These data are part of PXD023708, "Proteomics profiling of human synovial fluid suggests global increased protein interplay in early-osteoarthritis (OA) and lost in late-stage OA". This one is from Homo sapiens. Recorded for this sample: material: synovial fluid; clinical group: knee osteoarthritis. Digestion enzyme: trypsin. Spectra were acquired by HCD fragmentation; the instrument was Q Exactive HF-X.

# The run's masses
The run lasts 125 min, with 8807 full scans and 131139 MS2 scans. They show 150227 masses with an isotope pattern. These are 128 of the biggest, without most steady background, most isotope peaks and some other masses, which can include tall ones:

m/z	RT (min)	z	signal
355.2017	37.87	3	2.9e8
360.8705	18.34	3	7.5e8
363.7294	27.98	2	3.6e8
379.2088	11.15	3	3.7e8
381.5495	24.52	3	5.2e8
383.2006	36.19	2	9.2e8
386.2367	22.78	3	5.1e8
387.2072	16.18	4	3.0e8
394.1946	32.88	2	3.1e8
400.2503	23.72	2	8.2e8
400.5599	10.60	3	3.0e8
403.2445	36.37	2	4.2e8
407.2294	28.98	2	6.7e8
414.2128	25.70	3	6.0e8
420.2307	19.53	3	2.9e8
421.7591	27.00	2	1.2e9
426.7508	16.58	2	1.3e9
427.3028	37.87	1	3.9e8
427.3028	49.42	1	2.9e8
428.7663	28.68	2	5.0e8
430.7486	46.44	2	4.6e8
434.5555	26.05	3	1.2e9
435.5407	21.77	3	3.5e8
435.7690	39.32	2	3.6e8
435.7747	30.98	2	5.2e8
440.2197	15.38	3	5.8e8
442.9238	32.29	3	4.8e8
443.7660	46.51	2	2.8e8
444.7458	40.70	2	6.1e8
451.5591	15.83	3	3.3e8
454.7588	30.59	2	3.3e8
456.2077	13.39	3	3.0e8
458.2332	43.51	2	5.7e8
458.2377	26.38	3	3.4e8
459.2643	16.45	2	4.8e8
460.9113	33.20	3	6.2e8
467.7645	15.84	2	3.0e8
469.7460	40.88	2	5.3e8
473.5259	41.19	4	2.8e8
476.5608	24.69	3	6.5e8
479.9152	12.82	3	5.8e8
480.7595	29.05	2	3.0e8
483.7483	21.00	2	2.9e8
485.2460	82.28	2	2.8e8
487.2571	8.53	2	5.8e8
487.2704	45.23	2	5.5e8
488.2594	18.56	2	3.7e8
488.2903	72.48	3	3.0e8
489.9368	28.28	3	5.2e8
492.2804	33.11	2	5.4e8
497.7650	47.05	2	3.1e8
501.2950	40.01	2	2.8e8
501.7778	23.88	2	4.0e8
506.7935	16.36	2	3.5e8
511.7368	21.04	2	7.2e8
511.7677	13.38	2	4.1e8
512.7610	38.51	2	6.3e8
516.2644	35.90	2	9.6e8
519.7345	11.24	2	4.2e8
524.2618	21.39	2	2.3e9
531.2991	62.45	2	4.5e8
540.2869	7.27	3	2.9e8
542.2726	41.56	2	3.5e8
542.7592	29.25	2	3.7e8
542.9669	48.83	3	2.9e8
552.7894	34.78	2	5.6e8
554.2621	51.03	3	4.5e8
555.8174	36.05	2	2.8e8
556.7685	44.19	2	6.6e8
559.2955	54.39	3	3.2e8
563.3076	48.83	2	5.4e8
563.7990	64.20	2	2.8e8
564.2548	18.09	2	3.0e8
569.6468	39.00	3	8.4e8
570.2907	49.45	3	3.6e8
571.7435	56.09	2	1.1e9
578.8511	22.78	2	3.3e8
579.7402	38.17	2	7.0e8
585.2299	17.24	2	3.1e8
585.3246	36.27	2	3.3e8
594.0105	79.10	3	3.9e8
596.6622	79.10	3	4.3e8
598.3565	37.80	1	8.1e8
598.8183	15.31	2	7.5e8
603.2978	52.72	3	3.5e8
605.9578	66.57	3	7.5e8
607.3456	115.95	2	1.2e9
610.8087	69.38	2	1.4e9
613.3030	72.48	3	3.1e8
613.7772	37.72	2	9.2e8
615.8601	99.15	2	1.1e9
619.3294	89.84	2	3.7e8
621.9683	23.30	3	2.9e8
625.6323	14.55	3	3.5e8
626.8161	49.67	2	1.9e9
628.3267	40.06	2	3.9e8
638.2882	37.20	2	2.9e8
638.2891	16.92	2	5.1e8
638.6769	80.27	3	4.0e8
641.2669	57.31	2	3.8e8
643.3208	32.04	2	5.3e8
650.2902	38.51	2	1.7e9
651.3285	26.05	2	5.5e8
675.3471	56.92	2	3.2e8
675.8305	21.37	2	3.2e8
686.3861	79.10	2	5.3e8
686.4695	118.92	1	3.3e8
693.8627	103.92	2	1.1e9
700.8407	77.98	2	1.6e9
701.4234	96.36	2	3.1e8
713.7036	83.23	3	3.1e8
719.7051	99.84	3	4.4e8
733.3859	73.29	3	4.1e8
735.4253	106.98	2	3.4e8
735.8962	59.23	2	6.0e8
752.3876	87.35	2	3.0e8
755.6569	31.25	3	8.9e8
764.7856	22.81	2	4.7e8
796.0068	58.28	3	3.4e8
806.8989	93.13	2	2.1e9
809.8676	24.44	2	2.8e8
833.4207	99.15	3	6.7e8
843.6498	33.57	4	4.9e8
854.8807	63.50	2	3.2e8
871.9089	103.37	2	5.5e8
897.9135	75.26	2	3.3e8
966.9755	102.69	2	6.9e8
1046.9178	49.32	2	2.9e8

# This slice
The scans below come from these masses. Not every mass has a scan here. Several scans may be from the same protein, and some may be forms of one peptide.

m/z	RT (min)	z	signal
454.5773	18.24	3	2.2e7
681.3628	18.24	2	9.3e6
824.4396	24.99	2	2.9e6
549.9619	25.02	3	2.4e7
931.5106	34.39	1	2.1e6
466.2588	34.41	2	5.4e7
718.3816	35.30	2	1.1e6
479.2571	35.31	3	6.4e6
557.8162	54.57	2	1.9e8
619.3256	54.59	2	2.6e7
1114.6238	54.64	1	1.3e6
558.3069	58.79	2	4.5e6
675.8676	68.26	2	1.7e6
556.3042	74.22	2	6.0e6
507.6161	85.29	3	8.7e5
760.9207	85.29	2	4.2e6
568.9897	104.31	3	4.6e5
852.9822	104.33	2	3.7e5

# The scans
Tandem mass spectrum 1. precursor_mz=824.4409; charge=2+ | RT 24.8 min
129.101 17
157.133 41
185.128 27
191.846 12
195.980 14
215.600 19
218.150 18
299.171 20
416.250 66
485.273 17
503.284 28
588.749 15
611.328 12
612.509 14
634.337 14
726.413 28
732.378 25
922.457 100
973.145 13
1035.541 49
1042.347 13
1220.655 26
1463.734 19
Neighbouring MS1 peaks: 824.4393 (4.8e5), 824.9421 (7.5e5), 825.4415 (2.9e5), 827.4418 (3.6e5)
Ions assigned:
218.15,y2
416.25,y4
503.28,y5
922.46,y9
1035.54,y10
1220.66,y11
1463.73,y13
732.38,y13++
185.13,b2
299.17,b3
726.41,b6
129.10,y1-H2O
485.27,y5-H2O
157.13,a2
Interpretation: AINEK(cam)LGQYASPTAK, more likely than not

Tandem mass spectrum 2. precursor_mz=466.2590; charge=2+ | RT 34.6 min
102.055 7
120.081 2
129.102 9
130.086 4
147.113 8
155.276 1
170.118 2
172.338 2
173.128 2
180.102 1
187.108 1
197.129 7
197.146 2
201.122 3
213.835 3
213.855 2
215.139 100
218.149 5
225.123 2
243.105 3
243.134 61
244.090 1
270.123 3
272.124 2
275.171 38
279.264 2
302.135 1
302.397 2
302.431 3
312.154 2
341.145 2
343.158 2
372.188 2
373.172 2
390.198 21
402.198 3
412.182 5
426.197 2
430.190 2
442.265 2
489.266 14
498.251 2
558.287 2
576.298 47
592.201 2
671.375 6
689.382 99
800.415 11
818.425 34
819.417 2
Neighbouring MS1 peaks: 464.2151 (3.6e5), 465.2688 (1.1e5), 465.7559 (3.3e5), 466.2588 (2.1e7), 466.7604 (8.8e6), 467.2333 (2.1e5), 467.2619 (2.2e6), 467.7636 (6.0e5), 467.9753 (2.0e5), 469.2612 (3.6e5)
Ions assigned:
147.11,y1
218.15,y2
275.17,y3
390.20,y4
489.27,y5
576.30,y6
689.38,y7
818.43,y8
243.13,b2
129.10,y1-H2O
130.09,y1-NH3
201.12,y2-NH3
372.19,y4-H2O
373.17,y4-NH3
558.29,y6-H2O
671.38,y7-H2O
800.42,y8-H2O
225.12,b2-H2O
215.14,a2
187.11,internal SV
244.09,internal DGA
272.12,internal VDG
302.14,internal SVD
343.16,internal VDGA
102.06,immonium E
Interpretation: LELSVDGAK, almost certain

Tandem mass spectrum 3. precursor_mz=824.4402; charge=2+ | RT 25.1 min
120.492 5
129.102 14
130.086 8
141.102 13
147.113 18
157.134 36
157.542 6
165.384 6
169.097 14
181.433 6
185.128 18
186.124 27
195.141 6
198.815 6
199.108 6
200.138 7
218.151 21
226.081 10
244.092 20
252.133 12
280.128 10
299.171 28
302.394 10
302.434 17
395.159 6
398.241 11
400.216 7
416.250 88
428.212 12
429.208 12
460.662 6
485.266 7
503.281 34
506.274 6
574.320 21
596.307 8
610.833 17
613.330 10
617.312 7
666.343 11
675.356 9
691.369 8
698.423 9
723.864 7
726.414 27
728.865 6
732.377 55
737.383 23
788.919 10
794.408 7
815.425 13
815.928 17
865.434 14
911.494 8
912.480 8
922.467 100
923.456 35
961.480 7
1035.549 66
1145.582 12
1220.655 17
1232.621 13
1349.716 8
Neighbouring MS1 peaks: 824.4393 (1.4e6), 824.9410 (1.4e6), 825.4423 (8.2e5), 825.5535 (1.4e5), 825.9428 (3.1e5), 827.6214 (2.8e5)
Ions assigned:
147.11,y1
218.15,y2
416.25,y4
503.28,y5
574.32,y6
737.38,y7
865.43,y8
922.47,y9
1035.55,y10
1220.66,y11
610.83,y11++
1349.72,y12
675.36,y12++
732.38,y13++
788.92,y14++
185.13,b2
299.17,b3
428.21,b4
613.33,b5
726.41,b6
911.49,b8
1232.62,b11
129.10,y1-H2O
130.09,y1-NH3
200.14,y2-H2O
398.24,y4-H2O
485.27,y5-H2O
723.86,y13-NH3++
596.31,b5-NH3
157.13,a2
400.22,a4
698.42,a6
815.43,precursor-H2O++
815.93,precursor-NH3++
199.11,internal PT
226.08,internal NE-H2O
244.09,internal NE
429.21,internal NEK(cam)
Interpretation: AINEK(cam)LGQYASPTAK, highly likely

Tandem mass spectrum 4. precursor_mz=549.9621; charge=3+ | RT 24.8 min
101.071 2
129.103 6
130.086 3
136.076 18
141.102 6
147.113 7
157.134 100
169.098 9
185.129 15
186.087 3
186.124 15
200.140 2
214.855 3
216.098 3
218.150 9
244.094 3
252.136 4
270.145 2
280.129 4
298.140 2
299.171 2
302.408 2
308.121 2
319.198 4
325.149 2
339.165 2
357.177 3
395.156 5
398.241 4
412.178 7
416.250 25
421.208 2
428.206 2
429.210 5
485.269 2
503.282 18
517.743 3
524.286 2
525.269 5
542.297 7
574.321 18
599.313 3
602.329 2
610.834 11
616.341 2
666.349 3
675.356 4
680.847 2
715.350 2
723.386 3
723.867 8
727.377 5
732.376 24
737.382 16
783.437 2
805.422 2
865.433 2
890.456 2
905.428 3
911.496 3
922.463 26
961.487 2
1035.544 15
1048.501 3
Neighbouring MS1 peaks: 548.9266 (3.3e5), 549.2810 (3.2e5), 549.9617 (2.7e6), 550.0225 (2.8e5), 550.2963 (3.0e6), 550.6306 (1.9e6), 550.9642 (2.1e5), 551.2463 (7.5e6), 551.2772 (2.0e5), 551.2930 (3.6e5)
Same neutral mass as scan 3, in a different charge state and at about the same time. Recurring here: scan 3's y5, y6, y7, y9, y10, y11++, y12++ and y13++.
Ions assigned:
147.11,y1
218.15,y2
319.20,y3
416.25,y4
503.28,y5
574.32,y6
737.38,y7
922.46,y9
1035.54,y10
610.83,y11++
675.36,y12++
732.38,y13++
185.13,b2
299.17,b3
783.44,b7
911.50,b8
129.10,y1-H2O
130.09,y1-NH3
200.14,y2-H2O
398.24,y4-H2O
485.27,y5-H2O
905.43,y9-NH3
666.35,y12-H2O++
723.87,y13-NH3++
157.13,a2
186.09,internal GQ
216.10,internal NE-CO
244.09,internal NE
252.14,internal PTA-H2O
270.15,internal PTA
339.17,internal INE-H2O
357.18,internal INE
429.21,internal NEK(cam)
542.30,internal INEK(cam)
101.07,immonium Q
136.08,immonium Y
Interpretation: AINEK(cam)LGQYASPTAK, highly likely

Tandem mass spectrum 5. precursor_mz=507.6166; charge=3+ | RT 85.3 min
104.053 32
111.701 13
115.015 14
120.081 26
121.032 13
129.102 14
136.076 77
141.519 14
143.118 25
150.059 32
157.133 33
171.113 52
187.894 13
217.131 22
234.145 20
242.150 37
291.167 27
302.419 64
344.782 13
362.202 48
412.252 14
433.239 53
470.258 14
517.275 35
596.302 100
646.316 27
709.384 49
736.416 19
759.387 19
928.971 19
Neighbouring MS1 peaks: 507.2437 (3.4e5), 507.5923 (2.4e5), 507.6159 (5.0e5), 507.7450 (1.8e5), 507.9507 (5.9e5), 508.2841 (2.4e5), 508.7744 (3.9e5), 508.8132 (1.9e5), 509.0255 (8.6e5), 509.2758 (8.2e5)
Ions assigned:
234.15,y2
291.17,y3
362.20,y4
433.24,y5
596.30,y6
709.38,y7
171.11,b2
412.25,b5
129.10,y1-H2O
143.12,a2
242.15,internal ALG
136.08,immonium Y
Interpretation: VALGALDTALYAAGSK, almost certain

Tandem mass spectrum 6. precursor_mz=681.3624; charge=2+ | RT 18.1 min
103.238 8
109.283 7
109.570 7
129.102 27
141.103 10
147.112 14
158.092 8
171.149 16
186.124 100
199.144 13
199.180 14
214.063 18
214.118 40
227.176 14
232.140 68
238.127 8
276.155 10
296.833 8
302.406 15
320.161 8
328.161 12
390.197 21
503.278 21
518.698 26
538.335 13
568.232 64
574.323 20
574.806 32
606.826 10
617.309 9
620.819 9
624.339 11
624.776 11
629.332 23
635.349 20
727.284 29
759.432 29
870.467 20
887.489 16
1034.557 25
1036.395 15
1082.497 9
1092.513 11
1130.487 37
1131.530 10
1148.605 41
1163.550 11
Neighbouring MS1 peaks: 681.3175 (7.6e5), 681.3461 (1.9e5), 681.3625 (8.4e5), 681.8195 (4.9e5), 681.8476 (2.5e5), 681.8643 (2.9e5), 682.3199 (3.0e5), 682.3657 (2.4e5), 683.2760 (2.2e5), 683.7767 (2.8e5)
Ions assigned:
147.11,y1
276.16,y2
390.20,y3
503.28,y4
574.32,y5
759.43,y6
887.49,y7
1034.56,y8
1148.61,y9
574.81,y9++
624.34,y10++
214.12,b2
328.16,b3
129.10,y1-H2O
870.47,y7-NH3
186.12,a2
Interpretation: NVNFQK(cam)AINEK, highly likely

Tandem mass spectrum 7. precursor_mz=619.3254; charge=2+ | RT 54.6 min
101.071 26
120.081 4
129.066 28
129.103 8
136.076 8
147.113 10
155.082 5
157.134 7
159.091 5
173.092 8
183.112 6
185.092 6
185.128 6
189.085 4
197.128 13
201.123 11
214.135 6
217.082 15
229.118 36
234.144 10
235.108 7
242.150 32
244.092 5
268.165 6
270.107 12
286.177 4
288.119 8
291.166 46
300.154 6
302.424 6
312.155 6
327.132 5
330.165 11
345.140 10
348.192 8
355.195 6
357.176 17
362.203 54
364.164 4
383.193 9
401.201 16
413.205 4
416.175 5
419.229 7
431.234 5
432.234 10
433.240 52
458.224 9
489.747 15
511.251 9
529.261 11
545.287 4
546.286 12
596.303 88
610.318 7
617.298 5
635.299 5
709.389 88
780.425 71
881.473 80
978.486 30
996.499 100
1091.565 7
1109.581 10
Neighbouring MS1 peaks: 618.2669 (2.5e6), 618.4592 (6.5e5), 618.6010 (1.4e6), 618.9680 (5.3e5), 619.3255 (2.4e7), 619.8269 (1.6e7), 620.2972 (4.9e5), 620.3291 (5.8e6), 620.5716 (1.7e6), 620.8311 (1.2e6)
Compared with scan 5, this peptide measures about 283.19 Da lighter. Shared peaks include scan 5's y2, y3, y4, y5, y6 and y7.
Ions assigned:
147.11,y1
234.14,y2
291.17,y3
362.20,y4
433.24,y5
596.30,y6
709.39,y7
355.20,y7++
780.43,y8
881.47,y9
996.50,y10
1109.58,y11
129.07,b2
242.15,b3
357.18,b4
458.22,b5
529.26,b6
129.10,y1-H2O
432.23,y9-H2O++
978.49,y10-H2O
489.75,y10-H2O++
1091.57,y11-H2O
546.29,y11-H2O++
511.25,b6-H2O
101.07,a2
610.32,precursor-H2O++
155.08,internal TA-H2O
157.13,internal AL-CO
173.09,internal TA
185.13,internal AL
189.09,internal DT-CO
201.12,internal LD-CO
217.08,internal DT
229.12,internal LD
235.11,internal YA
268.17,internal TAL-H2O
270.11,internal DTA-H2O
286.18,internal TAL
288.12,internal DTA
300.15,internal ALD
312.16,internal LDT-H2O
330.17,internal LDT
348.19,internal ALY
401.20,internal ALDT
419.23,internal ALYA
136.08,immonium Y
Interpretation: GALDTALYAAGSK, almost certain

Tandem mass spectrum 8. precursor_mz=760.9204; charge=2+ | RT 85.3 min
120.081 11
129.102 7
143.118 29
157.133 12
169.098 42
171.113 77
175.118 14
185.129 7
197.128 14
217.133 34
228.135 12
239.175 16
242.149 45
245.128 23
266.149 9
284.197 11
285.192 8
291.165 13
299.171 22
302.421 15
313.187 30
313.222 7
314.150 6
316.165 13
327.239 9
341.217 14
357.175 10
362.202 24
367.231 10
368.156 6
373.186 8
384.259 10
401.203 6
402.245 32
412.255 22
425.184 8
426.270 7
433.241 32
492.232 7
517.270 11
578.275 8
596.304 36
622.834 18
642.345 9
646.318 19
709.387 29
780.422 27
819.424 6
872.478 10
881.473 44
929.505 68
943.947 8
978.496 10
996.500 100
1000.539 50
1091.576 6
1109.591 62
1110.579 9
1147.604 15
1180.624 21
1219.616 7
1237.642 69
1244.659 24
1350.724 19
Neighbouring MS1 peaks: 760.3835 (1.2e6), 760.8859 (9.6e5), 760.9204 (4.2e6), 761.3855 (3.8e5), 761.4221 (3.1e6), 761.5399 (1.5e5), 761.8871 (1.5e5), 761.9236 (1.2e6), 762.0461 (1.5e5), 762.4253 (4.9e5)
Same neutral mass as scan 5, at another charge and at about the same time. The peaks in common include scan 5's b2, b5, y3, y4, y5, y6 and y7.
Ions assigned:
291.17,y3
362.20,y4
433.24,y5
596.30,y6
709.39,y7
780.42,y8
881.47,y9
996.50,y10
1109.59,y11
1180.62,y12
1237.64,y13
1350.72,y14
171.11,b2
284.20,b3
341.22,b4
412.26,b5
129.10,y1-H2O
978.50,y10-H2O
1091.58,y11-H2O
143.12,a2
313.22,a4
384.26,a5
157.13,internal AL-CO
185.13,internal AL
242.15,internal ALG
313.19,internal ALGA
357.18,internal GALD
401.20,internal ALDT
Interpretation: VALGALDTALYAAGSK, almost certain

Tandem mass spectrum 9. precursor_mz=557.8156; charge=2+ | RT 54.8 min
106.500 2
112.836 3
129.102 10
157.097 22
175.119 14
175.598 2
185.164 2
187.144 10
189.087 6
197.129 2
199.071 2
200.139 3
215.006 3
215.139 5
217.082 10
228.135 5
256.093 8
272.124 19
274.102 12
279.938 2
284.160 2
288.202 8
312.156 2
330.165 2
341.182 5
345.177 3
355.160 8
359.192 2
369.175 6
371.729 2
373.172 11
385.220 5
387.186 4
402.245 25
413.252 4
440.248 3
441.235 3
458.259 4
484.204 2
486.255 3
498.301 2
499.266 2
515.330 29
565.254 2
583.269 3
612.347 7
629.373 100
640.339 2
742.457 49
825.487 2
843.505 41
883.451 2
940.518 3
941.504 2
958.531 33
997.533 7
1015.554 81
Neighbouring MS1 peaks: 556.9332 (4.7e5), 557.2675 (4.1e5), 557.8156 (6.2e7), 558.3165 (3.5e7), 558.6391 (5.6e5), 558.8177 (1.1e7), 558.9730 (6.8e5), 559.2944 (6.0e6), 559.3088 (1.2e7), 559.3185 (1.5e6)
Ions assigned:
175.12,y1
288.20,y2
402.25,y3
515.33,y4
629.37,y5
742.46,y6
371.73,y6++
843.51,y7
958.53,y8
1015.55,y9
157.10,b2
272.12,b3
373.17,b4
486.26,b5
940.52,b9
385.22,y3-NH3
498.30,y4-NH3
612.35,y5-NH3
825.49,y7-H2O
413.25,y7-H2O++
941.50,y8-NH3
997.53,y9-H2O
355.16,b4-H2O
583.27,b6-NH3
129.10,a2
345.18,a4
458.26,a5
187.14,internal TL-CO
189.09,internal DT-CO
197.13,internal TL-H2O
199.07,internal DT-H2O
200.14,internal LN-CO
215.14,internal TL
217.08,internal DT
228.14,internal LN
256.09,internal GDT-H2O
274.10,internal GDT
312.16,internal DTL-H2O
330.17,internal DTL
387.19,internal GDTL
Interpretation: VGDTLNLNLR, almost certain

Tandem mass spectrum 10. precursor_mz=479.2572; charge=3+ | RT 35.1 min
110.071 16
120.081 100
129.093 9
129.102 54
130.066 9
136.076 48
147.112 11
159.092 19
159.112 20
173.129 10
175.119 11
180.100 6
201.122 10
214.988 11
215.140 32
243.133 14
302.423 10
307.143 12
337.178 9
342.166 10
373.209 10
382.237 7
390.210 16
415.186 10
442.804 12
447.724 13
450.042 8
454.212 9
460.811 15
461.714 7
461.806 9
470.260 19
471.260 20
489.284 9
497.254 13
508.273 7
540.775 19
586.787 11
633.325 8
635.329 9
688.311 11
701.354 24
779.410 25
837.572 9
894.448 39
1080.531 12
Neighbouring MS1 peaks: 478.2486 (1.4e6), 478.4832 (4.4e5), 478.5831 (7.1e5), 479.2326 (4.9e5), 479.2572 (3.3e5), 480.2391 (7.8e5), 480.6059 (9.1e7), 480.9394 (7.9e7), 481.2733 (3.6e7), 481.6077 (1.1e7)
Compared with scan 2, the neutral mass is about 504.25 Da heavier. Recurring here: scan 2's b2. Shifted by that mass: scan 2's y3 to 779.41 (y6 here), y4 to 894.45 (y7 here), y6 to 1080.53 (y9 here).
Ions assigned:
175.12,y1
779.41,y6
390.21,y6++
894.45,y7
447.72,y7++
497.25,y8++
1080.53,y9
540.78,y9++
243.13,b2
215.14,a2
136.08,immonium Y
Interpretation: LELSVDGAK(cam)QYR, more likely than not

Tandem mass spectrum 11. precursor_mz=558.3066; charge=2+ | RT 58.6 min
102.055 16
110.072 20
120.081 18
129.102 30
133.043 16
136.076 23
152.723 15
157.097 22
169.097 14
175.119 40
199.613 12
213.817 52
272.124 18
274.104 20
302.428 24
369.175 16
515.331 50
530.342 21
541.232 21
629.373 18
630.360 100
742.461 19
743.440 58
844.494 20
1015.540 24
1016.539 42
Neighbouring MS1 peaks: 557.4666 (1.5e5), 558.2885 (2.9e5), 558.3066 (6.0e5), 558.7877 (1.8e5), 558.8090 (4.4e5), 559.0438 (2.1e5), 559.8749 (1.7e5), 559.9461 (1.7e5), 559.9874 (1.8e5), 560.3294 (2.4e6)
Compared with scan 9, the neutral mass is about 0.98 Da heavier. Shared peaks include scan 9's b2, b3, y1 and y4. Shifted by that mass: that scan's y5 to 630.36, y6 to 743.44, y7 to 844.49, y9 to 1016.54.
Ions assigned:
175.12,y1
515.33,y4
630.36,y5
743.44,y6
844.49,y7
1016.54,y9
157.10,b2
272.12,b3
129.10,a2
274.10,internal GDT
Interpretation: VGDTLN(deam)LNLR, almost certain

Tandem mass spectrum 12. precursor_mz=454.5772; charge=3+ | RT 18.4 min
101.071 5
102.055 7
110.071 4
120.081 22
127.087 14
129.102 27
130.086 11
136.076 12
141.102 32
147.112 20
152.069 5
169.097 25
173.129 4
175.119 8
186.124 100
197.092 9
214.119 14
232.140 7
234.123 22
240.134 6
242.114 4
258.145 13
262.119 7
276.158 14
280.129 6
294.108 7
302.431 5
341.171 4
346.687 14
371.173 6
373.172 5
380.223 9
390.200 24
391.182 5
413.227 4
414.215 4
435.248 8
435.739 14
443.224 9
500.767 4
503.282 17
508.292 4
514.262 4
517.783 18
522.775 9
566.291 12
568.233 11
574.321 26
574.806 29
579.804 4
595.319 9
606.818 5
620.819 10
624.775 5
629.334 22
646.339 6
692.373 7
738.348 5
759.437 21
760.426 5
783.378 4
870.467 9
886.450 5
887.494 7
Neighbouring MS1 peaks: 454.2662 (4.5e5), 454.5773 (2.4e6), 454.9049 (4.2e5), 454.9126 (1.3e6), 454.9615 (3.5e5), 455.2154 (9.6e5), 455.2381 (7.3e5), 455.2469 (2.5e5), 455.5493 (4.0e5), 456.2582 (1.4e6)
Same neutral mass as scan 6, in a different charge state and at about the same time. Shared peaks include scan 6's y1, y2, y3, y4, y5, y6, y7 and y9++.
Ions assigned:
147.11,y1
276.16,y2
390.20,y3
503.28,y4
574.32,y5
759.44,y6
380.22,y6++
887.49,y7
517.78,y8++
574.81,y9++
214.12,b2
129.10,y1-H2O
130.09,y1-NH3
258.15,y2-H2O
373.17,y3-NH3
870.47,y7-NH3
435.25,y7-H2O++
435.74,y7-NH3++
566.29,y9-NH3++
197.09,b2-NH3
186.12,a2
234.12,internal NF-CO
262.12,internal NF
101.07,immonium Q
102.06,immonium E
120.08,immonium F
Interpretation: NVNFQK(cam)AINEK, highly likely

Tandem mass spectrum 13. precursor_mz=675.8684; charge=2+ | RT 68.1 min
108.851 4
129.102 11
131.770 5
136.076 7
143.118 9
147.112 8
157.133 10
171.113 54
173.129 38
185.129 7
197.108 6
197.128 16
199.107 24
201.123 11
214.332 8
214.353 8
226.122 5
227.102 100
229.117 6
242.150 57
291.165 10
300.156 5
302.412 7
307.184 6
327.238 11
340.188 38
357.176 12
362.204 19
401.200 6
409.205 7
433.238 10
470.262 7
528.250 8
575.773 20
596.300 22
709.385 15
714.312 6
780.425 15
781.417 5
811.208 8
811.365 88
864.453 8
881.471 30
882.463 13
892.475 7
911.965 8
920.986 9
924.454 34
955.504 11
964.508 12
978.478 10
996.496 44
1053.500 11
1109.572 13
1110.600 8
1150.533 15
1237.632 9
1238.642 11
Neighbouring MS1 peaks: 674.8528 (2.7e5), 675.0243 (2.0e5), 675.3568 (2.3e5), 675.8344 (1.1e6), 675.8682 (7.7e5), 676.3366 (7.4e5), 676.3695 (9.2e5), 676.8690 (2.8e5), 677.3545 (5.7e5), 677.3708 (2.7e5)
Against scan 7, this peptide measures about 113.09 Da heavier. Shared peaks include scan 7's y4, y5, y6, y7, y8, y9, y10 and y11. Shifted by that mass: that scan's b2 to 242.15 (b3 here), b4 to 470.26 (b5 here).
Ions assigned:
147.11,y1
291.17,y3
362.20,y4
433.24,y5
596.30,y6
709.39,y7
780.43,y8
881.47,y9
996.50,y10
1109.57,y11
1237.63,y13
171.11,b2
242.15,b3
470.26,b5
129.10,y1-H2O
864.45,y9-NH3
978.48,y10-H2O
143.12,a2
300.16,internal ALD
357.18,internal GALD
401.20,internal ALDT
136.08,immonium Y
1238.64,y13 13C
Interpretation: LGALDTALYAAGSK, almost certain

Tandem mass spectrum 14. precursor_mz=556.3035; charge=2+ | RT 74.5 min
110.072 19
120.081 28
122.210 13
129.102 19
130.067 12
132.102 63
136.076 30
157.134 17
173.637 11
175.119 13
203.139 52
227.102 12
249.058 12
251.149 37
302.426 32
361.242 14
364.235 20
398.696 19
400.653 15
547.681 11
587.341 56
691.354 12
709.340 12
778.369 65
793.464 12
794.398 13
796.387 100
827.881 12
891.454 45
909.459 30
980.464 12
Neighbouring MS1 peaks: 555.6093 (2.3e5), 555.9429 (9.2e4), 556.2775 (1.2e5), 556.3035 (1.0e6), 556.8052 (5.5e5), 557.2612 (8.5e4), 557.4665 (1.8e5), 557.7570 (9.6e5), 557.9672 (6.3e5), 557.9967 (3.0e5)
Ions assigned:
132.10,y1
203.14,y2
251.15,b2
364.24,b3
709.34,b6
796.39,b7
398.70,b7++
909.46,b8
778.37,b7-H2O
891.45,b8-H2O
110.07,immonium H
Interpretation: LHLETDSLAL, almost certain

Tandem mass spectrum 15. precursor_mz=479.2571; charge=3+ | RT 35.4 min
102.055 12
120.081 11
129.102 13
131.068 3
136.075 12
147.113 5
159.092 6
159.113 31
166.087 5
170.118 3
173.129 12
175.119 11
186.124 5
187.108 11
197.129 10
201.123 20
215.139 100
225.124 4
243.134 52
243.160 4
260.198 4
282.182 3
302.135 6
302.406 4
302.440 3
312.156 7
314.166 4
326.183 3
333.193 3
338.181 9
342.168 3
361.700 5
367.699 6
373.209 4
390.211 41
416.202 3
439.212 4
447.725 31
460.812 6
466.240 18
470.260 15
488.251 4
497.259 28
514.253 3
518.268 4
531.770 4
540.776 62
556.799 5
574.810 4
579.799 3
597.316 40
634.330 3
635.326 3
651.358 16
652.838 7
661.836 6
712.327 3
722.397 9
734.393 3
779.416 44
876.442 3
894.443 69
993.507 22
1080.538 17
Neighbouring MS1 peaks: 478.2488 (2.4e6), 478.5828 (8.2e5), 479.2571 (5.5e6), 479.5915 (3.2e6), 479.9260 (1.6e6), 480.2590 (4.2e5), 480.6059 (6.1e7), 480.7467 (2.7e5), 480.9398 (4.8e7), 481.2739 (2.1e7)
Against scan 2, the neutral mass is about 504.25 Da heavier. Shared peaks include that scan's b2. Shifted by that mass: scan 2's y1 to 651.36 (y4 here), y2 to 722.40 (y5 here), y3 to 779.42 (y6 here), y4 to 894.44 (y7 here), y5 to 993.51 (y8 here).
Ions assigned:
175.12,y1
338.18,y2
466.24,y3
651.36,y4
326.18,y4++
722.40,y5
361.70,y5++
779.42,y6
390.21,y6++
894.44,y7
447.73,y7++
993.51,y8
497.26,y8++
1080.54,y9
540.78,y9++
597.32,y10++
661.84,y11++
243.13,b2
634.33,y4-NH3
439.21,y7-NH3++
488.25,y8-H2O++
531.77,y9-H2O++
652.84,y11-H2O++
225.12,b2-H2O
215.14,a2
159.11,internal SV-CO
173.13,internal LS-CO
187.11,internal SV
201.12,internal LS
302.14,internal SVD
102.06,immonium E
136.08,immonium Y
Interpretation: LELSVDGAK(cam)QYR, highly likely

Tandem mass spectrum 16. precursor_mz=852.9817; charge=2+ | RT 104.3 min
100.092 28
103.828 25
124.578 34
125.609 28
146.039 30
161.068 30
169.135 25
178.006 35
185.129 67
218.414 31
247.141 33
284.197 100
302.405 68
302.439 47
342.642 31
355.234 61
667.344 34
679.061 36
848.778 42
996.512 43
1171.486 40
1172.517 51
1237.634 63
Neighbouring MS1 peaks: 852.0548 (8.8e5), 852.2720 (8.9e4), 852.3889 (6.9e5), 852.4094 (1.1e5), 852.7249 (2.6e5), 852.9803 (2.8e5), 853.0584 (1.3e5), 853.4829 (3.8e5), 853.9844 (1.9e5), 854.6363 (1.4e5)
Ions assigned:
1237.63,y13
185.13,b2
284.20,b3
355.23,b4
Interpretation: ALVALGALDTALYAAGSK, highly likely

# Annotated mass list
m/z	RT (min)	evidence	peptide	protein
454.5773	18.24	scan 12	NVNFQK(cam)AINEK	C4B (or a close relative)
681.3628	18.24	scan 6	NVNFQK(cam)AINEK	C4B (or a close relative)
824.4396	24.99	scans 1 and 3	AINEK(cam)LGQYASPTAK	C4B (or a close relative)
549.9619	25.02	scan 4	AINEK(cam)LGQYASPTAK	C4B (or a close relative)
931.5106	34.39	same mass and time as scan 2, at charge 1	LELSVDGAK	C4B (or a close relative)
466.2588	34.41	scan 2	LELSVDGAK	C4B (or a close relative)
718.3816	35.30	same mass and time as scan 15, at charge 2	LELSVDGAK(cam)QYR	C4B (or a close relative)
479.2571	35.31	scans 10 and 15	LELSVDGAK(cam)QYR	C4B (or a close relative)
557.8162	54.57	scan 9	VGDTLNLNLR	C4B (or a close relative)
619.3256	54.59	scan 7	GALDTALYAAGSK	C4B (or a close relative)
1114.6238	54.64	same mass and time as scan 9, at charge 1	VGDTLNLNLR	C4B (or a close relative)
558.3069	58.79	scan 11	VGDTLN(deam)LNLR	C4B (or a close relative)
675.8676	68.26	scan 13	LGALDTALYAAGSK	C4B (or a close relative)
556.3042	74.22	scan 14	LHLETDSLAL	C4B (or a close relative)
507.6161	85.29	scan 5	VALGALDTALYAAGSK	C4B (or a close relative)
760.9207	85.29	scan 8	VALGALDTALYAAGSK	C4B (or a close relative)
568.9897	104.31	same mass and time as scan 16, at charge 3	ALVALGALDTALYAAGSK	C4B (or a close relative)
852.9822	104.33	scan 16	ALVALGALDTALYAAGSK	C4B (or a close relative)

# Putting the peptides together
- Scans 2, 3, 4, 5, 6, 7, 8, 9, 11, 12, 13, 14, 15 and 16: 10 peptides of Complement C4-B (C4B, P0C0L5). These scans cover residues 485-494, 571-582, 589-614 and 680-700 of its 1744 residues. Each could also come from a close relative. Scans 1 and 10 may belong here too.